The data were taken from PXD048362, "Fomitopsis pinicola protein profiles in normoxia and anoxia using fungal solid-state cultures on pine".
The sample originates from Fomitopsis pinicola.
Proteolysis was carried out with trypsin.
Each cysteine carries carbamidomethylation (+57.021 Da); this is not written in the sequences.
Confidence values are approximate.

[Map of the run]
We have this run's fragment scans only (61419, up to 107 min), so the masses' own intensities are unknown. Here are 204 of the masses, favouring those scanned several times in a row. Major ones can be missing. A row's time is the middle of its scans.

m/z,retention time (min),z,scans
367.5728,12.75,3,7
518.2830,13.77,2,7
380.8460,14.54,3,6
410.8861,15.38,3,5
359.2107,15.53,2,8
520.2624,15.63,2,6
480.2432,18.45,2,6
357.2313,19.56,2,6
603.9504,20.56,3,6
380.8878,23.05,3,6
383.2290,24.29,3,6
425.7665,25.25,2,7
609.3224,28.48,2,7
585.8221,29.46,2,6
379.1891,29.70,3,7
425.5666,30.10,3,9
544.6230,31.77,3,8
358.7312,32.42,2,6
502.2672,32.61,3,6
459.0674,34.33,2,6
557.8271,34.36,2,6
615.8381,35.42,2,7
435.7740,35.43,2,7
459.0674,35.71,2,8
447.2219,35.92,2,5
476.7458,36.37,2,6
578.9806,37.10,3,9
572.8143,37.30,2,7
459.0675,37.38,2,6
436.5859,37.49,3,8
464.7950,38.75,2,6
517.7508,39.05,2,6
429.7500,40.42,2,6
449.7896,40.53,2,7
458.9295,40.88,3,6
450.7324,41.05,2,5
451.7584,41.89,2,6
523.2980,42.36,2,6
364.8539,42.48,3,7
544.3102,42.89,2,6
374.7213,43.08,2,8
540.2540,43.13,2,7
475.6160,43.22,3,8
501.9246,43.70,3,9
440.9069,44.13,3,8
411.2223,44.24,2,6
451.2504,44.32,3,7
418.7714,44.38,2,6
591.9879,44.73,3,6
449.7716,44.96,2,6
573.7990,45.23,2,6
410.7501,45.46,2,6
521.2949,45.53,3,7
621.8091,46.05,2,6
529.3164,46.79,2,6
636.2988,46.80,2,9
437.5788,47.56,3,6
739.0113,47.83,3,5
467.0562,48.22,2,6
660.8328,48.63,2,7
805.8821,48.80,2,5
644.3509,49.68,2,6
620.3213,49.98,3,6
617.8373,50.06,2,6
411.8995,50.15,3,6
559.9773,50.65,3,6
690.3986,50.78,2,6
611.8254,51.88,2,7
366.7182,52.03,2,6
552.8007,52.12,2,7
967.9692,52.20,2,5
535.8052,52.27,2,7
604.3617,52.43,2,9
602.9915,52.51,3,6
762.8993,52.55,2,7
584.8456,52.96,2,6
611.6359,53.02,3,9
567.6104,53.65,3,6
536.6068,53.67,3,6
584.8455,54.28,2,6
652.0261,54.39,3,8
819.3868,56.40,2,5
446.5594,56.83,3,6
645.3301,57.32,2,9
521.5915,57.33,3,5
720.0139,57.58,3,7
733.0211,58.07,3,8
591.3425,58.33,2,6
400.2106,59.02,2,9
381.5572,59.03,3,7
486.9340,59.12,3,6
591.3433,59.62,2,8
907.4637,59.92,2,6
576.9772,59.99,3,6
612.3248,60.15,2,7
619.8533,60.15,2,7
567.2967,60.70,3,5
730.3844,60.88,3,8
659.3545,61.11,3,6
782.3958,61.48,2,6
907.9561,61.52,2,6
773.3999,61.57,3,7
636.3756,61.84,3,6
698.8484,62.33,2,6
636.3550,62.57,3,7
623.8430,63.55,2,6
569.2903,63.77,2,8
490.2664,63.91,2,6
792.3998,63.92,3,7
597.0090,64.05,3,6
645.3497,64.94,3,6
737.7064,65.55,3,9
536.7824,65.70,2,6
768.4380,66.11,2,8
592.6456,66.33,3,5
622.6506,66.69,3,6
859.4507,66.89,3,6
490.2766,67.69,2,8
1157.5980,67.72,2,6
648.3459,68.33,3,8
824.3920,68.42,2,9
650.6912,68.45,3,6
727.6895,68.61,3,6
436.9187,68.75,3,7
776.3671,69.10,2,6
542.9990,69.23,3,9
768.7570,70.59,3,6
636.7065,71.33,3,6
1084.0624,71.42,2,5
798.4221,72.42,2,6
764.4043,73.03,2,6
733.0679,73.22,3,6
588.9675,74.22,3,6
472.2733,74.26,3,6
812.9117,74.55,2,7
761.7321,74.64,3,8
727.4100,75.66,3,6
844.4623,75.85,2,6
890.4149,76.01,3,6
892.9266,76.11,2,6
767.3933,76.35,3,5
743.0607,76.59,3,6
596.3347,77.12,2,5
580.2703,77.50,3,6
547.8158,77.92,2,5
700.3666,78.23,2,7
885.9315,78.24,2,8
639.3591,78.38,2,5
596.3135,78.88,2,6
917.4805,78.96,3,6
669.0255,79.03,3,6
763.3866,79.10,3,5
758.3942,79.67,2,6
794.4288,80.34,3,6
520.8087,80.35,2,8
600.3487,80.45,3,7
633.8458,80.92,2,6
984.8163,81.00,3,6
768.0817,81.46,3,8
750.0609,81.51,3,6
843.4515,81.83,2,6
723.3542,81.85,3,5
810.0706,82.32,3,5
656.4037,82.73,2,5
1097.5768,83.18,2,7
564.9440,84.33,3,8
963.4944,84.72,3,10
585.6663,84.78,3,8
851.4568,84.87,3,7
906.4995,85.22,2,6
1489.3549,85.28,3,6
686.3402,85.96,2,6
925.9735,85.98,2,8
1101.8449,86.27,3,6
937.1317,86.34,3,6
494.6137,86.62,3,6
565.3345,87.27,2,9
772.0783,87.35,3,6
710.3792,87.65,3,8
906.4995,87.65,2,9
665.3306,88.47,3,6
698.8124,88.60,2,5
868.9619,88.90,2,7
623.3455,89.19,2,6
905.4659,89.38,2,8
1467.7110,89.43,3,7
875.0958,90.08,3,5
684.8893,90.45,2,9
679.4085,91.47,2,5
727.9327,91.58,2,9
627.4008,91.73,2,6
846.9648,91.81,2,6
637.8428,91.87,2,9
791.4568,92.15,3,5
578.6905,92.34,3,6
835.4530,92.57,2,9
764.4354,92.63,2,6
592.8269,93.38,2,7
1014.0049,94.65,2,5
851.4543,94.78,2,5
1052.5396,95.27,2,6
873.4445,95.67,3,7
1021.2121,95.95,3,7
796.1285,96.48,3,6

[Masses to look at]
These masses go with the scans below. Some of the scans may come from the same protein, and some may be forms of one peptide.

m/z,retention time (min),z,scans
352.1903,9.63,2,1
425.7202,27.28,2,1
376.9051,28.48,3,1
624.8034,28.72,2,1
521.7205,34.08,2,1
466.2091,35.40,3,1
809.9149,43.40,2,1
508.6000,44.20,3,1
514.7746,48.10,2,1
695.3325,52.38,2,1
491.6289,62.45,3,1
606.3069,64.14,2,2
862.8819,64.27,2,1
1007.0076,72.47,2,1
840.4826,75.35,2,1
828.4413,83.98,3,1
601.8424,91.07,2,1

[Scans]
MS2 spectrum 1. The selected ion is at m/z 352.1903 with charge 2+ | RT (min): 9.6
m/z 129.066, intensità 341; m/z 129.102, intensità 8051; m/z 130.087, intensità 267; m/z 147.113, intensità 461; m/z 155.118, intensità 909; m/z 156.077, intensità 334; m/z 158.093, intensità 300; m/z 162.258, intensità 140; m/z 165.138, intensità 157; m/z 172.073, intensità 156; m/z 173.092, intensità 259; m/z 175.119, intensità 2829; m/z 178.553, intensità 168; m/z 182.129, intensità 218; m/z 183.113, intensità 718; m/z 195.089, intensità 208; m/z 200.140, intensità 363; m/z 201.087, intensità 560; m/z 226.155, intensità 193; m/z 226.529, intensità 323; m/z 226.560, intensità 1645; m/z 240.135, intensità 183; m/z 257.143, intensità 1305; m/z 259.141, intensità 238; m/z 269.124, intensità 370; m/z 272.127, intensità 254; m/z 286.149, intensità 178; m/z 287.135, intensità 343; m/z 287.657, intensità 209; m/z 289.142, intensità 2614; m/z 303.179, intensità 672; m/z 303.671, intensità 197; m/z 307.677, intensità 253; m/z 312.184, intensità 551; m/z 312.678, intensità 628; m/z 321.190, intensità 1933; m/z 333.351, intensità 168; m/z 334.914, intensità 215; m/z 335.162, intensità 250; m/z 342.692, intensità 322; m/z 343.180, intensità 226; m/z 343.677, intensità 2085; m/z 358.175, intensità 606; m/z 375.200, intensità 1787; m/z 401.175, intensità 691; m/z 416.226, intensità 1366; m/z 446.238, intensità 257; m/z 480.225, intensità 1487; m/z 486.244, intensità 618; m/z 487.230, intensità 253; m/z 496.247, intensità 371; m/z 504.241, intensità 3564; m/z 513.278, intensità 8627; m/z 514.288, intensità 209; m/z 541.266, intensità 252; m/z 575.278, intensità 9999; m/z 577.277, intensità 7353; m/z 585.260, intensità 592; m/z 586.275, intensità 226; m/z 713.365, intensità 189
Assignment: KADGGQK
Posterior probability: 0.75
Lower-ranked matches: none
Protein: 2-(3-amino-3-carboxypropyl)histidine synthase subunit 1 (FOMPIDRAFT_1115870, S8EK97, Fomitopsis schrenkii), if the peptide is right
Annotation: 129.102 y1-H2O+; 130.087 y1-NH3+; 147.113 y1+; 182.129 b2-H2O+; 183.113 b2-NH3+; 200.140 b2+; 343.180 prec-H2O++; 343.677 prec-NH3++; 504.241 y5+; 575.278 y6+

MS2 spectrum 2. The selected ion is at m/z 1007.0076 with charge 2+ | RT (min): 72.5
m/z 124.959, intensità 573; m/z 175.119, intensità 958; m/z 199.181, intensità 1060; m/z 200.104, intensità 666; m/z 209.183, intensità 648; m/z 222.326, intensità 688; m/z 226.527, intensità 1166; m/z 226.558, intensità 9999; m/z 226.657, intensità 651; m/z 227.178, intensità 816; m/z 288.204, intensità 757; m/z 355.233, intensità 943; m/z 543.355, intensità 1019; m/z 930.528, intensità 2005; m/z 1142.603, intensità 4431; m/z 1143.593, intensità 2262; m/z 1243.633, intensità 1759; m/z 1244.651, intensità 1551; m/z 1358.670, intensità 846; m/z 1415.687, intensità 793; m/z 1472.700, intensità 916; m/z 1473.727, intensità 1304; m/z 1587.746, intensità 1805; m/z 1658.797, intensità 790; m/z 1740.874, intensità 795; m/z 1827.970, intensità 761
Assignment: LLQADGGDTPDGGCLGVVLR
Posterior probability: 0.99
Lower-ranked matches: none
Protein: Endoplasmic reticulum Ca-transporting P-type ATPase (FOMPIDRAFT_162650, S8E5Z6, Fomitopsis schrenkii)
Annotation: 175.119 y1+; 199.181 a2+; 200.104 int. QA; 227.178 b2+; 288.204 y2+; 355.233 b3+; 543.355 y5+; 930.528 y9+; 1142.603 y11+; 1243.633 y12+; 1358.670 y13+; 1415.687 y14+; 1472.700 y15+; 1587.746 y16+; 1658.797 y17+

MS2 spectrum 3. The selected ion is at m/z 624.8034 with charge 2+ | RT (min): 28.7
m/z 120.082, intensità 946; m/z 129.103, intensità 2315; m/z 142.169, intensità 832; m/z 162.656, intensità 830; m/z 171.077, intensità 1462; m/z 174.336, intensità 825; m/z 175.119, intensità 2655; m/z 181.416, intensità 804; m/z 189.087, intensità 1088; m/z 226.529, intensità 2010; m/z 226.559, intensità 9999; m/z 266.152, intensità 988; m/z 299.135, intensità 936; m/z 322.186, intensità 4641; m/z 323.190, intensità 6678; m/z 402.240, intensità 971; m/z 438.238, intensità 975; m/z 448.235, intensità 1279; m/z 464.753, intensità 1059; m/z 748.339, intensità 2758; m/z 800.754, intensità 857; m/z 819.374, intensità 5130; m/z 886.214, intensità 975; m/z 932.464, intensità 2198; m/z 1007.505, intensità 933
Assignment: GASTLANADCIR
Posterior probability: 0.90
Lower-ranked matches: none
Protein: Endoplasmic reticulum Ca-transporting P-type ATPase (FOMPIDRAFT_162650, S8E5Z6, Fomitopsis schrenkii)
Annotation: 175.119 y1+; 299.135 b4-H2O+; 448.235 y3+; 748.339 y6+; 819.374 y7+; 932.464 y8+

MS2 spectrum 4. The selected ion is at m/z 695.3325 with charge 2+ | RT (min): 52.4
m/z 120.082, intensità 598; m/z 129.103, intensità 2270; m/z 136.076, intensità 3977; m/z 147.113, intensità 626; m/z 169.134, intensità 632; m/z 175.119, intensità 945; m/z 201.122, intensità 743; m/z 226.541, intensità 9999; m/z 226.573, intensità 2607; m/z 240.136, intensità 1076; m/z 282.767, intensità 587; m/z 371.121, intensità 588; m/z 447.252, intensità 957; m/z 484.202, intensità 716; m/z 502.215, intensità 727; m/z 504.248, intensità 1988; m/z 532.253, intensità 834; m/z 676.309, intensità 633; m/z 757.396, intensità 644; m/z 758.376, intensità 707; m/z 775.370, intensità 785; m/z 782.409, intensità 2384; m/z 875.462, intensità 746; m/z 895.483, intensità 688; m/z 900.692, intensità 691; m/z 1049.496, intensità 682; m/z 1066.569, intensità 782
Assignment: LDDGTIVGDPMEK
Posterior probability: 0.90
Lower-ranked matches: none
Protein: Endoplasmic reticulum Ca-transporting P-type ATPase (FOMPIDRAFT_162650, S8E5Z6, Fomitopsis schrenkii)
Annotation: 129.103 y1-H2O+; 147.113 y1+; 201.122 a2+; 484.202 b5-H2O+; 502.215 b5+; 504.248 y4+; 676.309 y6+; 775.370 y7+

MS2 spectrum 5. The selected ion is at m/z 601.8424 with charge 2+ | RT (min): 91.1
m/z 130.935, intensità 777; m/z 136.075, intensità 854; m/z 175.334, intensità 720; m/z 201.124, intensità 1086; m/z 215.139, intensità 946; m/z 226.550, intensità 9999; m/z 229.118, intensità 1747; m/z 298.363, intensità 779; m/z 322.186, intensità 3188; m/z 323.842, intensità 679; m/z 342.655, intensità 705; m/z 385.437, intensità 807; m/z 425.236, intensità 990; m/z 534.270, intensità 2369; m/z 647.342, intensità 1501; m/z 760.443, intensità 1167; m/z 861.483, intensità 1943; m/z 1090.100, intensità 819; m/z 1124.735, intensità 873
Assignment: IDLTIIPDFR
Posterior probability: 0.99
Lower-ranked matches: none
Protein: RNA helicase (DAEQUDRAFT_767855, A0A165N7X3, Daedalea quercina)
Annotation: 201.124 a2+; 215.139 int. LT; 229.118 b2+; 322.186 y2+; 425.236 b4-H2O+; 534.270 y4+; 647.342 y5+; 760.443 y6+; 861.483 y7+

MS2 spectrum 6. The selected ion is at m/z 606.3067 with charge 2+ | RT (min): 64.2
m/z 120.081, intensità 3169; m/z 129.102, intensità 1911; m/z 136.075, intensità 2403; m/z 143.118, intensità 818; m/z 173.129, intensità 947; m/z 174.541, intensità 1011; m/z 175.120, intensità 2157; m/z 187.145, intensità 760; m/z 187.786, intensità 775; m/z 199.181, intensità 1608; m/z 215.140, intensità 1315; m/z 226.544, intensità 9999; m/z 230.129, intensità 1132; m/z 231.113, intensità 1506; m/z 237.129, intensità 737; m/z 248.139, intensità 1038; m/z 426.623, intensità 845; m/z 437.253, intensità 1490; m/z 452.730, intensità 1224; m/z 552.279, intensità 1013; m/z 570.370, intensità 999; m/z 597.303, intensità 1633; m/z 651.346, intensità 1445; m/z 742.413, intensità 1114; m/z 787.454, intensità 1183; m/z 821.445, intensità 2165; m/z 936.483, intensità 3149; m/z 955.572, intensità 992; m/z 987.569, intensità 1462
Assignment: none found

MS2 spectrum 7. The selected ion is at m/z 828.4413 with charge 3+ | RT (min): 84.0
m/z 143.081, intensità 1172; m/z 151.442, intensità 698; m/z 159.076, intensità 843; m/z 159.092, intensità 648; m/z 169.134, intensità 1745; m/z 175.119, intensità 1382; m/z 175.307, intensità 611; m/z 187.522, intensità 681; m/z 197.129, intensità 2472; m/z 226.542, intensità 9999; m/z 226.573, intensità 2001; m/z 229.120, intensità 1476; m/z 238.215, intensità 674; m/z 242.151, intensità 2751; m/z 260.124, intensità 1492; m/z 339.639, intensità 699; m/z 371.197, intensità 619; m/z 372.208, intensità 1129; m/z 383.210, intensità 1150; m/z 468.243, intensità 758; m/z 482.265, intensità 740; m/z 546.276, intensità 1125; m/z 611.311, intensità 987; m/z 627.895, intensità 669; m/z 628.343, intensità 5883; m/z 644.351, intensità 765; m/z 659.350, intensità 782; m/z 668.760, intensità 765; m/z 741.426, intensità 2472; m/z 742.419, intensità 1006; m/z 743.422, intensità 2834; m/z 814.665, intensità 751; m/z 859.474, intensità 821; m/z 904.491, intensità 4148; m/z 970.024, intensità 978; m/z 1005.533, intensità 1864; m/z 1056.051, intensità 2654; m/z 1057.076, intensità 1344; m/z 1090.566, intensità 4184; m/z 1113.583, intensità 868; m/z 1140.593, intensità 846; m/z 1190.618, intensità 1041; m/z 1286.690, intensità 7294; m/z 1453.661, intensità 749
Assignment: TGTITAENLVLEGVAGVDPSDRLR
Posterior probability: 0.90
Lower-ranked matches: none
Protein: Endoplasmic reticulum Ca-transporting P-type ATPase (FOMPIDRAFT_162650, S8E5Z6, Fomitopsis schrenkii)
Annotation: 159.076 b2+; 175.119 y1+; 260.124 b3+; 372.208 y6++; 628.343 y5-H2O+; 743.422 y6+; 970.024 y18++; 1005.533 y19++; 1056.051 y20++
Another precursor seems to contribute: AAVEPVWYLPGVAER, 2+, precursor 828.94. Ions: 143.081 b2+; 242.151 b3+; 468.243 b5+; 741.426 y7+; 904.491 y8+; 1090.566 y9+; 1286.690 y11+

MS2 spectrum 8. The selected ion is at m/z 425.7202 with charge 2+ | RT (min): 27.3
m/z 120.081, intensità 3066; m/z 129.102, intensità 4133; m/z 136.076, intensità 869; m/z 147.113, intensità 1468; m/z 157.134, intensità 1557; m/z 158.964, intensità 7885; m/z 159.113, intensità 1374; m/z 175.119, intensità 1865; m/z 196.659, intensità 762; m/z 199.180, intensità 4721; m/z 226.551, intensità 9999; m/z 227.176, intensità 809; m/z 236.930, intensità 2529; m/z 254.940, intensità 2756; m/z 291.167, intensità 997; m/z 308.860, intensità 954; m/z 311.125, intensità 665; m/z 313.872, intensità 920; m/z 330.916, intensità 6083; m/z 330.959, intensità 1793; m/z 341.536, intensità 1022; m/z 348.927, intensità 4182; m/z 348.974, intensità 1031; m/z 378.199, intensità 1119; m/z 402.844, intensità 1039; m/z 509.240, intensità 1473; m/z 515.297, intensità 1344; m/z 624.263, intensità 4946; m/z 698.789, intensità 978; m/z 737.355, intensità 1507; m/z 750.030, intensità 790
Assignment: LLDMSGSK
Posterior probability: 0.99
Lower-ranked matches: none
Protein: Proteasome subunit alpha type (FOMPIDRAFT_1021822, S8EHG6, Fomitopsis schrenkii)
Annotation: 129.102 y1-H2O+; 147.113 y1+; 199.180 a2+; 227.176 b2+; 291.167 y3+; 378.199 y4+; 509.240 y5+; 624.263 y6+; 737.355 y7+

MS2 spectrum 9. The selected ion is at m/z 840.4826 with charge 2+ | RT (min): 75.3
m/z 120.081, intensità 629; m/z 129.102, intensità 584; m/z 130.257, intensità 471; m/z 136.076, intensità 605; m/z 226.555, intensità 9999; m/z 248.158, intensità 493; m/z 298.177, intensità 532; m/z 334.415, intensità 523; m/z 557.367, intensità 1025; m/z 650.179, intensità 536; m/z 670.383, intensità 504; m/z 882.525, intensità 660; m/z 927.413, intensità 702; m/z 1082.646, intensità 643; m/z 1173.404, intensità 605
Assignment: SPLTSIAQPDIPVTIK
Posterior probability: 0.90
Lower-ranked matches: none
Protein: SEC7 domain-containing protein (FOMPIDRAFT_153144, S8EJQ0, Fomitopsis schrenkii)
Annotation: 129.102 y1-H2O+; 298.177 b3+; 557.367 y5+; 670.383 b7+; 882.525 y8+

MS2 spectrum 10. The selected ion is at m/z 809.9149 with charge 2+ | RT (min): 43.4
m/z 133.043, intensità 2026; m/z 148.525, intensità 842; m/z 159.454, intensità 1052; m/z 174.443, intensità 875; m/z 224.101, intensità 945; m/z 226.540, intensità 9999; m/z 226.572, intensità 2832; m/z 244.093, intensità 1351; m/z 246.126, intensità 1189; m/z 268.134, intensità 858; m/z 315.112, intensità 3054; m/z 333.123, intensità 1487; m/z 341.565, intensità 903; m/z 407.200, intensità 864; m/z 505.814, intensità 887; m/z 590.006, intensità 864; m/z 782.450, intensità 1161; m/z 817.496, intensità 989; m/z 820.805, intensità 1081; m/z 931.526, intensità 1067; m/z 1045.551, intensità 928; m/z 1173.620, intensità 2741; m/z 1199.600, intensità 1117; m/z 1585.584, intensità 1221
Assignment: ATCIGANNGTAQSLLK
Posterior probability: 0.90
Lower-ranked matches: none
Protein: Proteasome subunit alpha type (FOMPIDRAFT_1021822, S8EHG6, Fomitopsis schrenkii)
Annotation: 133.043 C(cam) immonium; 315.112 b3-H2O+; 333.123 b3+; 931.526 y9+; 1045.551 y10+; 1173.620 y12+

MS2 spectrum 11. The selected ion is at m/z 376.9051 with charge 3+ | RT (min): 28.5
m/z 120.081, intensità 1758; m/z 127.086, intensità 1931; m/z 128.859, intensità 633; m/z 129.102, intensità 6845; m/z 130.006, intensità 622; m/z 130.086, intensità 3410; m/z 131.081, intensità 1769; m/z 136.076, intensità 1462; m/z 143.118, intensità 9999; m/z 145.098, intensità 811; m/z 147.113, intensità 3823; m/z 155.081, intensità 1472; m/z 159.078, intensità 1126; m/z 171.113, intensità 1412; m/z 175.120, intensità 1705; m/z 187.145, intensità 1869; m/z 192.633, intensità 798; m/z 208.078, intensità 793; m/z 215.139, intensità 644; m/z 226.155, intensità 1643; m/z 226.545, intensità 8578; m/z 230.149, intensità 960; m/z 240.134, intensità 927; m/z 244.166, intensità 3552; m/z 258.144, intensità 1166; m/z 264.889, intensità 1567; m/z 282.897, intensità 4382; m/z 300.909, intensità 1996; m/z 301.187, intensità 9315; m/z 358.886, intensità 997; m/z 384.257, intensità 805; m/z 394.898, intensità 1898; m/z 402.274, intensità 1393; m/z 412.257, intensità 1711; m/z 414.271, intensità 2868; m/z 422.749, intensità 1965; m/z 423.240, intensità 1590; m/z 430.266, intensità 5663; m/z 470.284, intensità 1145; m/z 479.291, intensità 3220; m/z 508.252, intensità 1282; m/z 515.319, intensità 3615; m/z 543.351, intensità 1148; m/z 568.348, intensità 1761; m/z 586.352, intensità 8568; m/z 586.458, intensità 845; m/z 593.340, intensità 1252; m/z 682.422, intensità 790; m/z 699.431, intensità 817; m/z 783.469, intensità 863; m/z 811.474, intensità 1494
Assignment: KTSIIATIGPK
Posterior probability: 0.99
Lower-ranked matches: none
Protein: Pyruvate kinase (DAEQUDRAFT_720347, A0A165UMB0, Daedalea quercina)
Annotation: 129.102 y1-H2O+; 130.086 y1-NH3+; 147.113 y1+; 226.155 y2-H2O+; 230.149 b2+; 244.166 y2+; 301.187 y3+; 402.274 a4+; 412.257 b4-H2O+; 414.271 y4+; 430.266 b4+; 515.319 y5+; 543.351 b5+; 568.348 y6-H2O+; 586.352 y6+

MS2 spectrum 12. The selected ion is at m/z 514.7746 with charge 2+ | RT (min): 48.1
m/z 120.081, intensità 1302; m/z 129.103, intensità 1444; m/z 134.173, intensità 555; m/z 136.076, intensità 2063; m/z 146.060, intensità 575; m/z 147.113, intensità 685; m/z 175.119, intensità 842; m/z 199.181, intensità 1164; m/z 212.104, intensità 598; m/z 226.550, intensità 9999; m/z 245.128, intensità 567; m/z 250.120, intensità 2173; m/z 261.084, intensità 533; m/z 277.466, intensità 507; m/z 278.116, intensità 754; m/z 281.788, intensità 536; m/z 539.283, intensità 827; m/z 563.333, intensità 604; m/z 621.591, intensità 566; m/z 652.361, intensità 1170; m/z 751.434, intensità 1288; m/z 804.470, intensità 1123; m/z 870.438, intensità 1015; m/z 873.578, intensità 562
Assignment: NYVLFSGTK
Posterior probability: 0.99
Lower-ranked matches: none
Protein: Endoplasmic reticulum Ca-transporting P-type ATPase (FOMPIDRAFT_162650, S8E5Z6, Fomitopsis schrenkii)
Annotation: 120.081 F immonium; 129.103 y1-H2O+; 136.076 Y immonium; 147.113 y1+; 250.120 a2+; 261.084 b2-NH3+; 278.116 b2+; 539.283 y5+; 652.361 y6+; 751.434 y7+

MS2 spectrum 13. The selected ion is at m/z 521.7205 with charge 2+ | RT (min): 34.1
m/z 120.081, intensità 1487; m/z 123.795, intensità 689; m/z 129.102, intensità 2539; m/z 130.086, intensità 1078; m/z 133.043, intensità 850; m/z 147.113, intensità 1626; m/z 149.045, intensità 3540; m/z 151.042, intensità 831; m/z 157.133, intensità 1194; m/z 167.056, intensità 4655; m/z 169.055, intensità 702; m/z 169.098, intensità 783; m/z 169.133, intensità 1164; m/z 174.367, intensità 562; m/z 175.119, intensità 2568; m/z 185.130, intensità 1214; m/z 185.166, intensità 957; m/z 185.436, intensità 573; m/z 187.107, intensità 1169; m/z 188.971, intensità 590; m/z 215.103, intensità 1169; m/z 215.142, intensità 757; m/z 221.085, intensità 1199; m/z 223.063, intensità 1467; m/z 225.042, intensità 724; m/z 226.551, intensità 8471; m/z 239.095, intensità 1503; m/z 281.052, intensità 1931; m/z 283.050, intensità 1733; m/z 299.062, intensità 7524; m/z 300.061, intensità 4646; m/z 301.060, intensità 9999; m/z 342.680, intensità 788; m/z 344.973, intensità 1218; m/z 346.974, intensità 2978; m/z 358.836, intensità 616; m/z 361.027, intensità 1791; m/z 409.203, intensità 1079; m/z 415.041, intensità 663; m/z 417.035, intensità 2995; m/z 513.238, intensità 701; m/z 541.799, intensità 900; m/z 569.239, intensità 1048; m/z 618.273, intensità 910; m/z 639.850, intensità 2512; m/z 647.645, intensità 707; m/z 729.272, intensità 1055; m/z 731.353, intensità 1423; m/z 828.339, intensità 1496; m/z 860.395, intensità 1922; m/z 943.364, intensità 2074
Assignment: VDVCCFDK
Posterior probability: 0.90
Lower-ranked matches: none
Protein: Endoplasmic reticulum Ca-transporting P-type ATPase (FOMPIDRAFT_162650, S8E5Z6, Fomitopsis schrenkii)
Annotation: 120.081 F immonium; 129.102 y1-H2O+; 130.086 y1-NH3+; 133.043 C(cam) immonium; 147.113 y1+; 187.107 a2+; 215.103 b2+; 569.239 y4+; 729.272 y5+; 828.339 y6+; 943.364 y7+

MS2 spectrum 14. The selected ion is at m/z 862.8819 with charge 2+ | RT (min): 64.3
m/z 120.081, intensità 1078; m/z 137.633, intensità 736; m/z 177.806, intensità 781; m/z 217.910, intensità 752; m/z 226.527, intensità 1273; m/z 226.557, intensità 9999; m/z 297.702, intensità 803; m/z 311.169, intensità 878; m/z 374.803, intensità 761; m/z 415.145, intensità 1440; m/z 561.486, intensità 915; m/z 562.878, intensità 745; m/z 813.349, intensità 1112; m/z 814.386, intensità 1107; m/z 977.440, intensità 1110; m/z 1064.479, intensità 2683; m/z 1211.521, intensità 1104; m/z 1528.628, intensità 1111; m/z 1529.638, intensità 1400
Assignment: VPSDDFSYSFNYQR
Posterior probability: 0.90
Lower-ranked matches: none
Protein: Endoplasmic reticulum Ca-transporting P-type ATPase (FOMPIDRAFT_162650, S8E5Z6, Fomitopsis schrenkii)
Annotation: 120.081 F immonium; 415.145 int. PSDD; 813.349 y13++; 814.386 y6+; 977.440 y7+; 1064.479 y8+; 1528.628 y12+; 1529.638 y12+ isotope

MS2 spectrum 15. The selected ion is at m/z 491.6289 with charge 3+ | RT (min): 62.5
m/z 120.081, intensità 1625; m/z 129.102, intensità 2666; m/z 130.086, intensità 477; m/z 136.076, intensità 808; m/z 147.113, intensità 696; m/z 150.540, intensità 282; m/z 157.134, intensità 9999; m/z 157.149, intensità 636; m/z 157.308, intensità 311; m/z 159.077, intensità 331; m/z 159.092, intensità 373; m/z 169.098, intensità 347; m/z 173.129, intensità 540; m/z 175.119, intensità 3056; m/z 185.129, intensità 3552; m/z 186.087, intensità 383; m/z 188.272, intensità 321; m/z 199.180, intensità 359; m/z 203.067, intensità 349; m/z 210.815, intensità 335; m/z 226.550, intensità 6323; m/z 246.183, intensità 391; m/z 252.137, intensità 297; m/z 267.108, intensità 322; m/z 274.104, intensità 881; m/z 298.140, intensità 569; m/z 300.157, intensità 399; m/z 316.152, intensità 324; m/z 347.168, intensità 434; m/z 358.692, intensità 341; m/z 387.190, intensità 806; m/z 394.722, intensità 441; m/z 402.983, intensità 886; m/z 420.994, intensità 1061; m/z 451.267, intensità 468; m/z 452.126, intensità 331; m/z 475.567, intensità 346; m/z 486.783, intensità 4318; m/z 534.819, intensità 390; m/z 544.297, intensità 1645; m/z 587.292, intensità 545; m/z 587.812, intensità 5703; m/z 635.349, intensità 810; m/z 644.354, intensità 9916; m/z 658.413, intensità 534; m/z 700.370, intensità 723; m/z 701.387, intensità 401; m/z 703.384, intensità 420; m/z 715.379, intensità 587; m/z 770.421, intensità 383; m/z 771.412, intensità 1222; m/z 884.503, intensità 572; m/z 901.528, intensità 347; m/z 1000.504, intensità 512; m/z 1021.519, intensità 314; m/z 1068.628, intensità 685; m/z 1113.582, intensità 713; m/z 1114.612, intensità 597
Assignment: IYKPAEIDALLVK
Posterior probability: 0.90
Lower-ranked matches: none
Protein: Proteasome subunit alpha type (FOMPIDRAFT_1021822, S8EHG6, Fomitopsis schrenkii)
Annotation: 129.102 y1-H2O+; 130.086 y1-NH3+; 136.076 Y immonium; 147.113 y1+; 246.183 y2+; 534.819 y10++; 658.413 y6+; 1068.628 y10+; 1114.612 b10+

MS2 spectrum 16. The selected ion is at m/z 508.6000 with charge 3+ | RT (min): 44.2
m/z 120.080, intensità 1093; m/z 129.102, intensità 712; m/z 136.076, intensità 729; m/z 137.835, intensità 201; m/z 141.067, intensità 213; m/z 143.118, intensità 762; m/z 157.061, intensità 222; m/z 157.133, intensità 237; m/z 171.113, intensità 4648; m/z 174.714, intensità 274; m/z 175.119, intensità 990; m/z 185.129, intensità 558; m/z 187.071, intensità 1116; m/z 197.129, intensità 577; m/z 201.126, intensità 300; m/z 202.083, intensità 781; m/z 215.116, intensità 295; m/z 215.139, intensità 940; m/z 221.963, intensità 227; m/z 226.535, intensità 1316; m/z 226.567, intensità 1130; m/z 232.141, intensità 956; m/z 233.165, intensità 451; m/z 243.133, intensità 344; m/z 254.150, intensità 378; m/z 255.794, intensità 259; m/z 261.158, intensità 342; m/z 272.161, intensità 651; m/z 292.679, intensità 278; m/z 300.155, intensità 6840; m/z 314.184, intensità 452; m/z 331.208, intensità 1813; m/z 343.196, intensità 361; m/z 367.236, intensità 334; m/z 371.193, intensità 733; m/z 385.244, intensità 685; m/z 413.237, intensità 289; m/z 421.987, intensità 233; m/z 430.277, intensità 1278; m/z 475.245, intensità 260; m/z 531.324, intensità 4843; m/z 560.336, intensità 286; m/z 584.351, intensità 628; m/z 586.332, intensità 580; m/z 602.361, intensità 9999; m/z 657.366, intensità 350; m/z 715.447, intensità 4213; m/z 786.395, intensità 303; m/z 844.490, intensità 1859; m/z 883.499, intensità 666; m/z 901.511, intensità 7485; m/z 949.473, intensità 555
Assignment: SNIFLYEAPKGER
Posterior probability: 0.90
Lower-ranked matches: none
Protein: Uncharacterized protein (DAEQUDRAFT_763780, A0A165S5E7, Daedalea quercina)
Annotation: 120.080 F immonium; 136.076 Y immonium; 175.119 y1+; 202.083 b2+; 475.245 y8++; 586.332 y5+; 657.366 y6+; 949.473 y8+
Another precursor seems to contribute: IGEIATVVGR, 2+, precursor 507.80. Ions: 171.113 b2+; 232.141 y2+; 300.155 b3+; 331.208 y3+; 413.237 b4+; 430.277 y4+; 531.324 y5+; 602.361 y6+; 715.447 y7+; 844.490 y8+; 901.511 y9+

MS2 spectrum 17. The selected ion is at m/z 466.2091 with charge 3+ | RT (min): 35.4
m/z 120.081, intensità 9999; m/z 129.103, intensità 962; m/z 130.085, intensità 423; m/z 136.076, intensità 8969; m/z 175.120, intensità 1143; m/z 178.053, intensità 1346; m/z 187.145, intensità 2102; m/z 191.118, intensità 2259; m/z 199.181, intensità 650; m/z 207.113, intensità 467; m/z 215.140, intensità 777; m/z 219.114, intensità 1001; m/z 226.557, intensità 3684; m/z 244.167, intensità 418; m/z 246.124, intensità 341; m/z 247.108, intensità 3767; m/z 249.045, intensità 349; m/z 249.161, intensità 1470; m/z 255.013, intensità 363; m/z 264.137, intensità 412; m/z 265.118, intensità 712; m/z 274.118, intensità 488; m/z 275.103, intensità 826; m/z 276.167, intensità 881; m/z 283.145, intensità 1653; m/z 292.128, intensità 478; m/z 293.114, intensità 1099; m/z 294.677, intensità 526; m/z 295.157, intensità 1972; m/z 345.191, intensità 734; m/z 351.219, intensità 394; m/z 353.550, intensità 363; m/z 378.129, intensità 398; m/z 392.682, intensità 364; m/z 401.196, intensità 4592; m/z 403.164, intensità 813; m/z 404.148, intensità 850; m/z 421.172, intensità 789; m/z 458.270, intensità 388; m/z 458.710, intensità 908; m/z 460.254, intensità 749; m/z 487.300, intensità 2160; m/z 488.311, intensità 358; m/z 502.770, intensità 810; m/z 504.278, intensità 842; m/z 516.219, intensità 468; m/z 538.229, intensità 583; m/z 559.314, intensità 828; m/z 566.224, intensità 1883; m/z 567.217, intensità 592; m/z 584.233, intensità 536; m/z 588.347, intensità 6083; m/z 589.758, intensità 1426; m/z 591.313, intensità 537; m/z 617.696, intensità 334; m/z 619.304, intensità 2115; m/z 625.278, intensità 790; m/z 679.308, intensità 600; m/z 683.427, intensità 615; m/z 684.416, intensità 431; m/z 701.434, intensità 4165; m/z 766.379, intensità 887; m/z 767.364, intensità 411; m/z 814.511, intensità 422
Assignment: FAFDDPDERER
Posterior probability: 0.99
Lower-ranked matches: none
Protein: p-loop containing nucleoside triphosphate hydrolase protein (DAEQUDRAFT_669374, A0A165QKD1, Daedalea quercina)
Annotation: 120.081 F immonium; 175.120 y1+; 191.118 a2+; 219.114 b2+; 295.157 y4++; 378.129 int. FDD; 392.682 y6-NH3++; 401.196 y6++; 458.710 y7++; 516.219 y8++; 538.229 b9-H2O++; 589.758 y9++; 625.278 y10++

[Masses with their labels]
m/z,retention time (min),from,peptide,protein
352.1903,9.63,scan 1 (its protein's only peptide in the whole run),KADGGQK (uncertain),"2-(3-amino-3-carboxypropyl)histidine synthase subunit 1 (S8EK97), if the peptide is right (rests on one peptide)"
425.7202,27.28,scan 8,LLDMSGSK,Proteasome subunit alpha type (S8EHG6)
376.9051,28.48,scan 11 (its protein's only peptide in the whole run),KTSIIATIGPK,Pyruvate kinase (A0A165UMB0) (rests on one peptide)
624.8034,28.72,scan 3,GASTLANADCIR,Endoplasmic reticulum Ca-transporting P-type ATPase (S8E5Z6)
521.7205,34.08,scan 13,VDVCCFDK,Endoplasmic reticulum Ca-transporting P-type ATPase (S8E5Z6)
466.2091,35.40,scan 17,FAFDDPDERER,p-loop containing nucleoside triphosphate hydrolase protein (A0A165QKD1)
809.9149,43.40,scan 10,ATCIGANNGTAQSLLK,Proteasome subunit alpha type (S8EHG6)
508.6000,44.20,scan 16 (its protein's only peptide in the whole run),SNIFLYEAPKGER,Uncharacterized protein (A0A165S5E7) (rests on one peptide)
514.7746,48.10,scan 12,NYVLFSGTK,Endoplasmic reticulum Ca-transporting P-type ATPase (S8E5Z6)
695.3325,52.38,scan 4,LDDGTIVGDPMEK,Endoplasmic reticulum Ca-transporting P-type ATPase (S8E5Z6)
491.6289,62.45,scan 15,IYKPAEIDALLVK,Proteasome subunit alpha type (S8EHG6)
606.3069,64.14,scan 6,no label,-
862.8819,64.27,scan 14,VPSDDFSYSFNYQR,Endoplasmic reticulum Ca-transporting P-type ATPase (S8E5Z6)
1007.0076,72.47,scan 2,LLQADGGDTPDGGCLGVVLR,Endoplasmic reticulum Ca-transporting P-type ATPase (S8E5Z6)
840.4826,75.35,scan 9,SPLTSIAQPDIPVTIK,SEC7 domain-containing protein (S8EJQ0)
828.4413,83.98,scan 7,TGTITAENLVLEGVAGVDPSDRLR,Endoplasmic reticulum Ca-transporting P-type ATPase (S8E5Z6)
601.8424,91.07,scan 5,IDLTIIPDFR,RNA helicase (A0A165N7X3)

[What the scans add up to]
- Scans 2, 3, 4, 7, 12, 13 and 14: 7 peptides of Endoplasmic reticulum Ca-transporting P-type ATPase (FOMPIDRAFT_162650, S8E5Z6, Fomitopsis schrenkii). These scans cover residues 88-99, 118-131, 337-365, 475-506 and 530-542 of its 1212 residues.
- Scans 8, 10 and 15: 3 peptides of Proteasome subunit alpha type (FOMPIDRAFT_1021822, S8EHG6, Fomitopsis schrenkii). These scans cover residues 55-62, 169-184 and 235-247 of its 262 residues.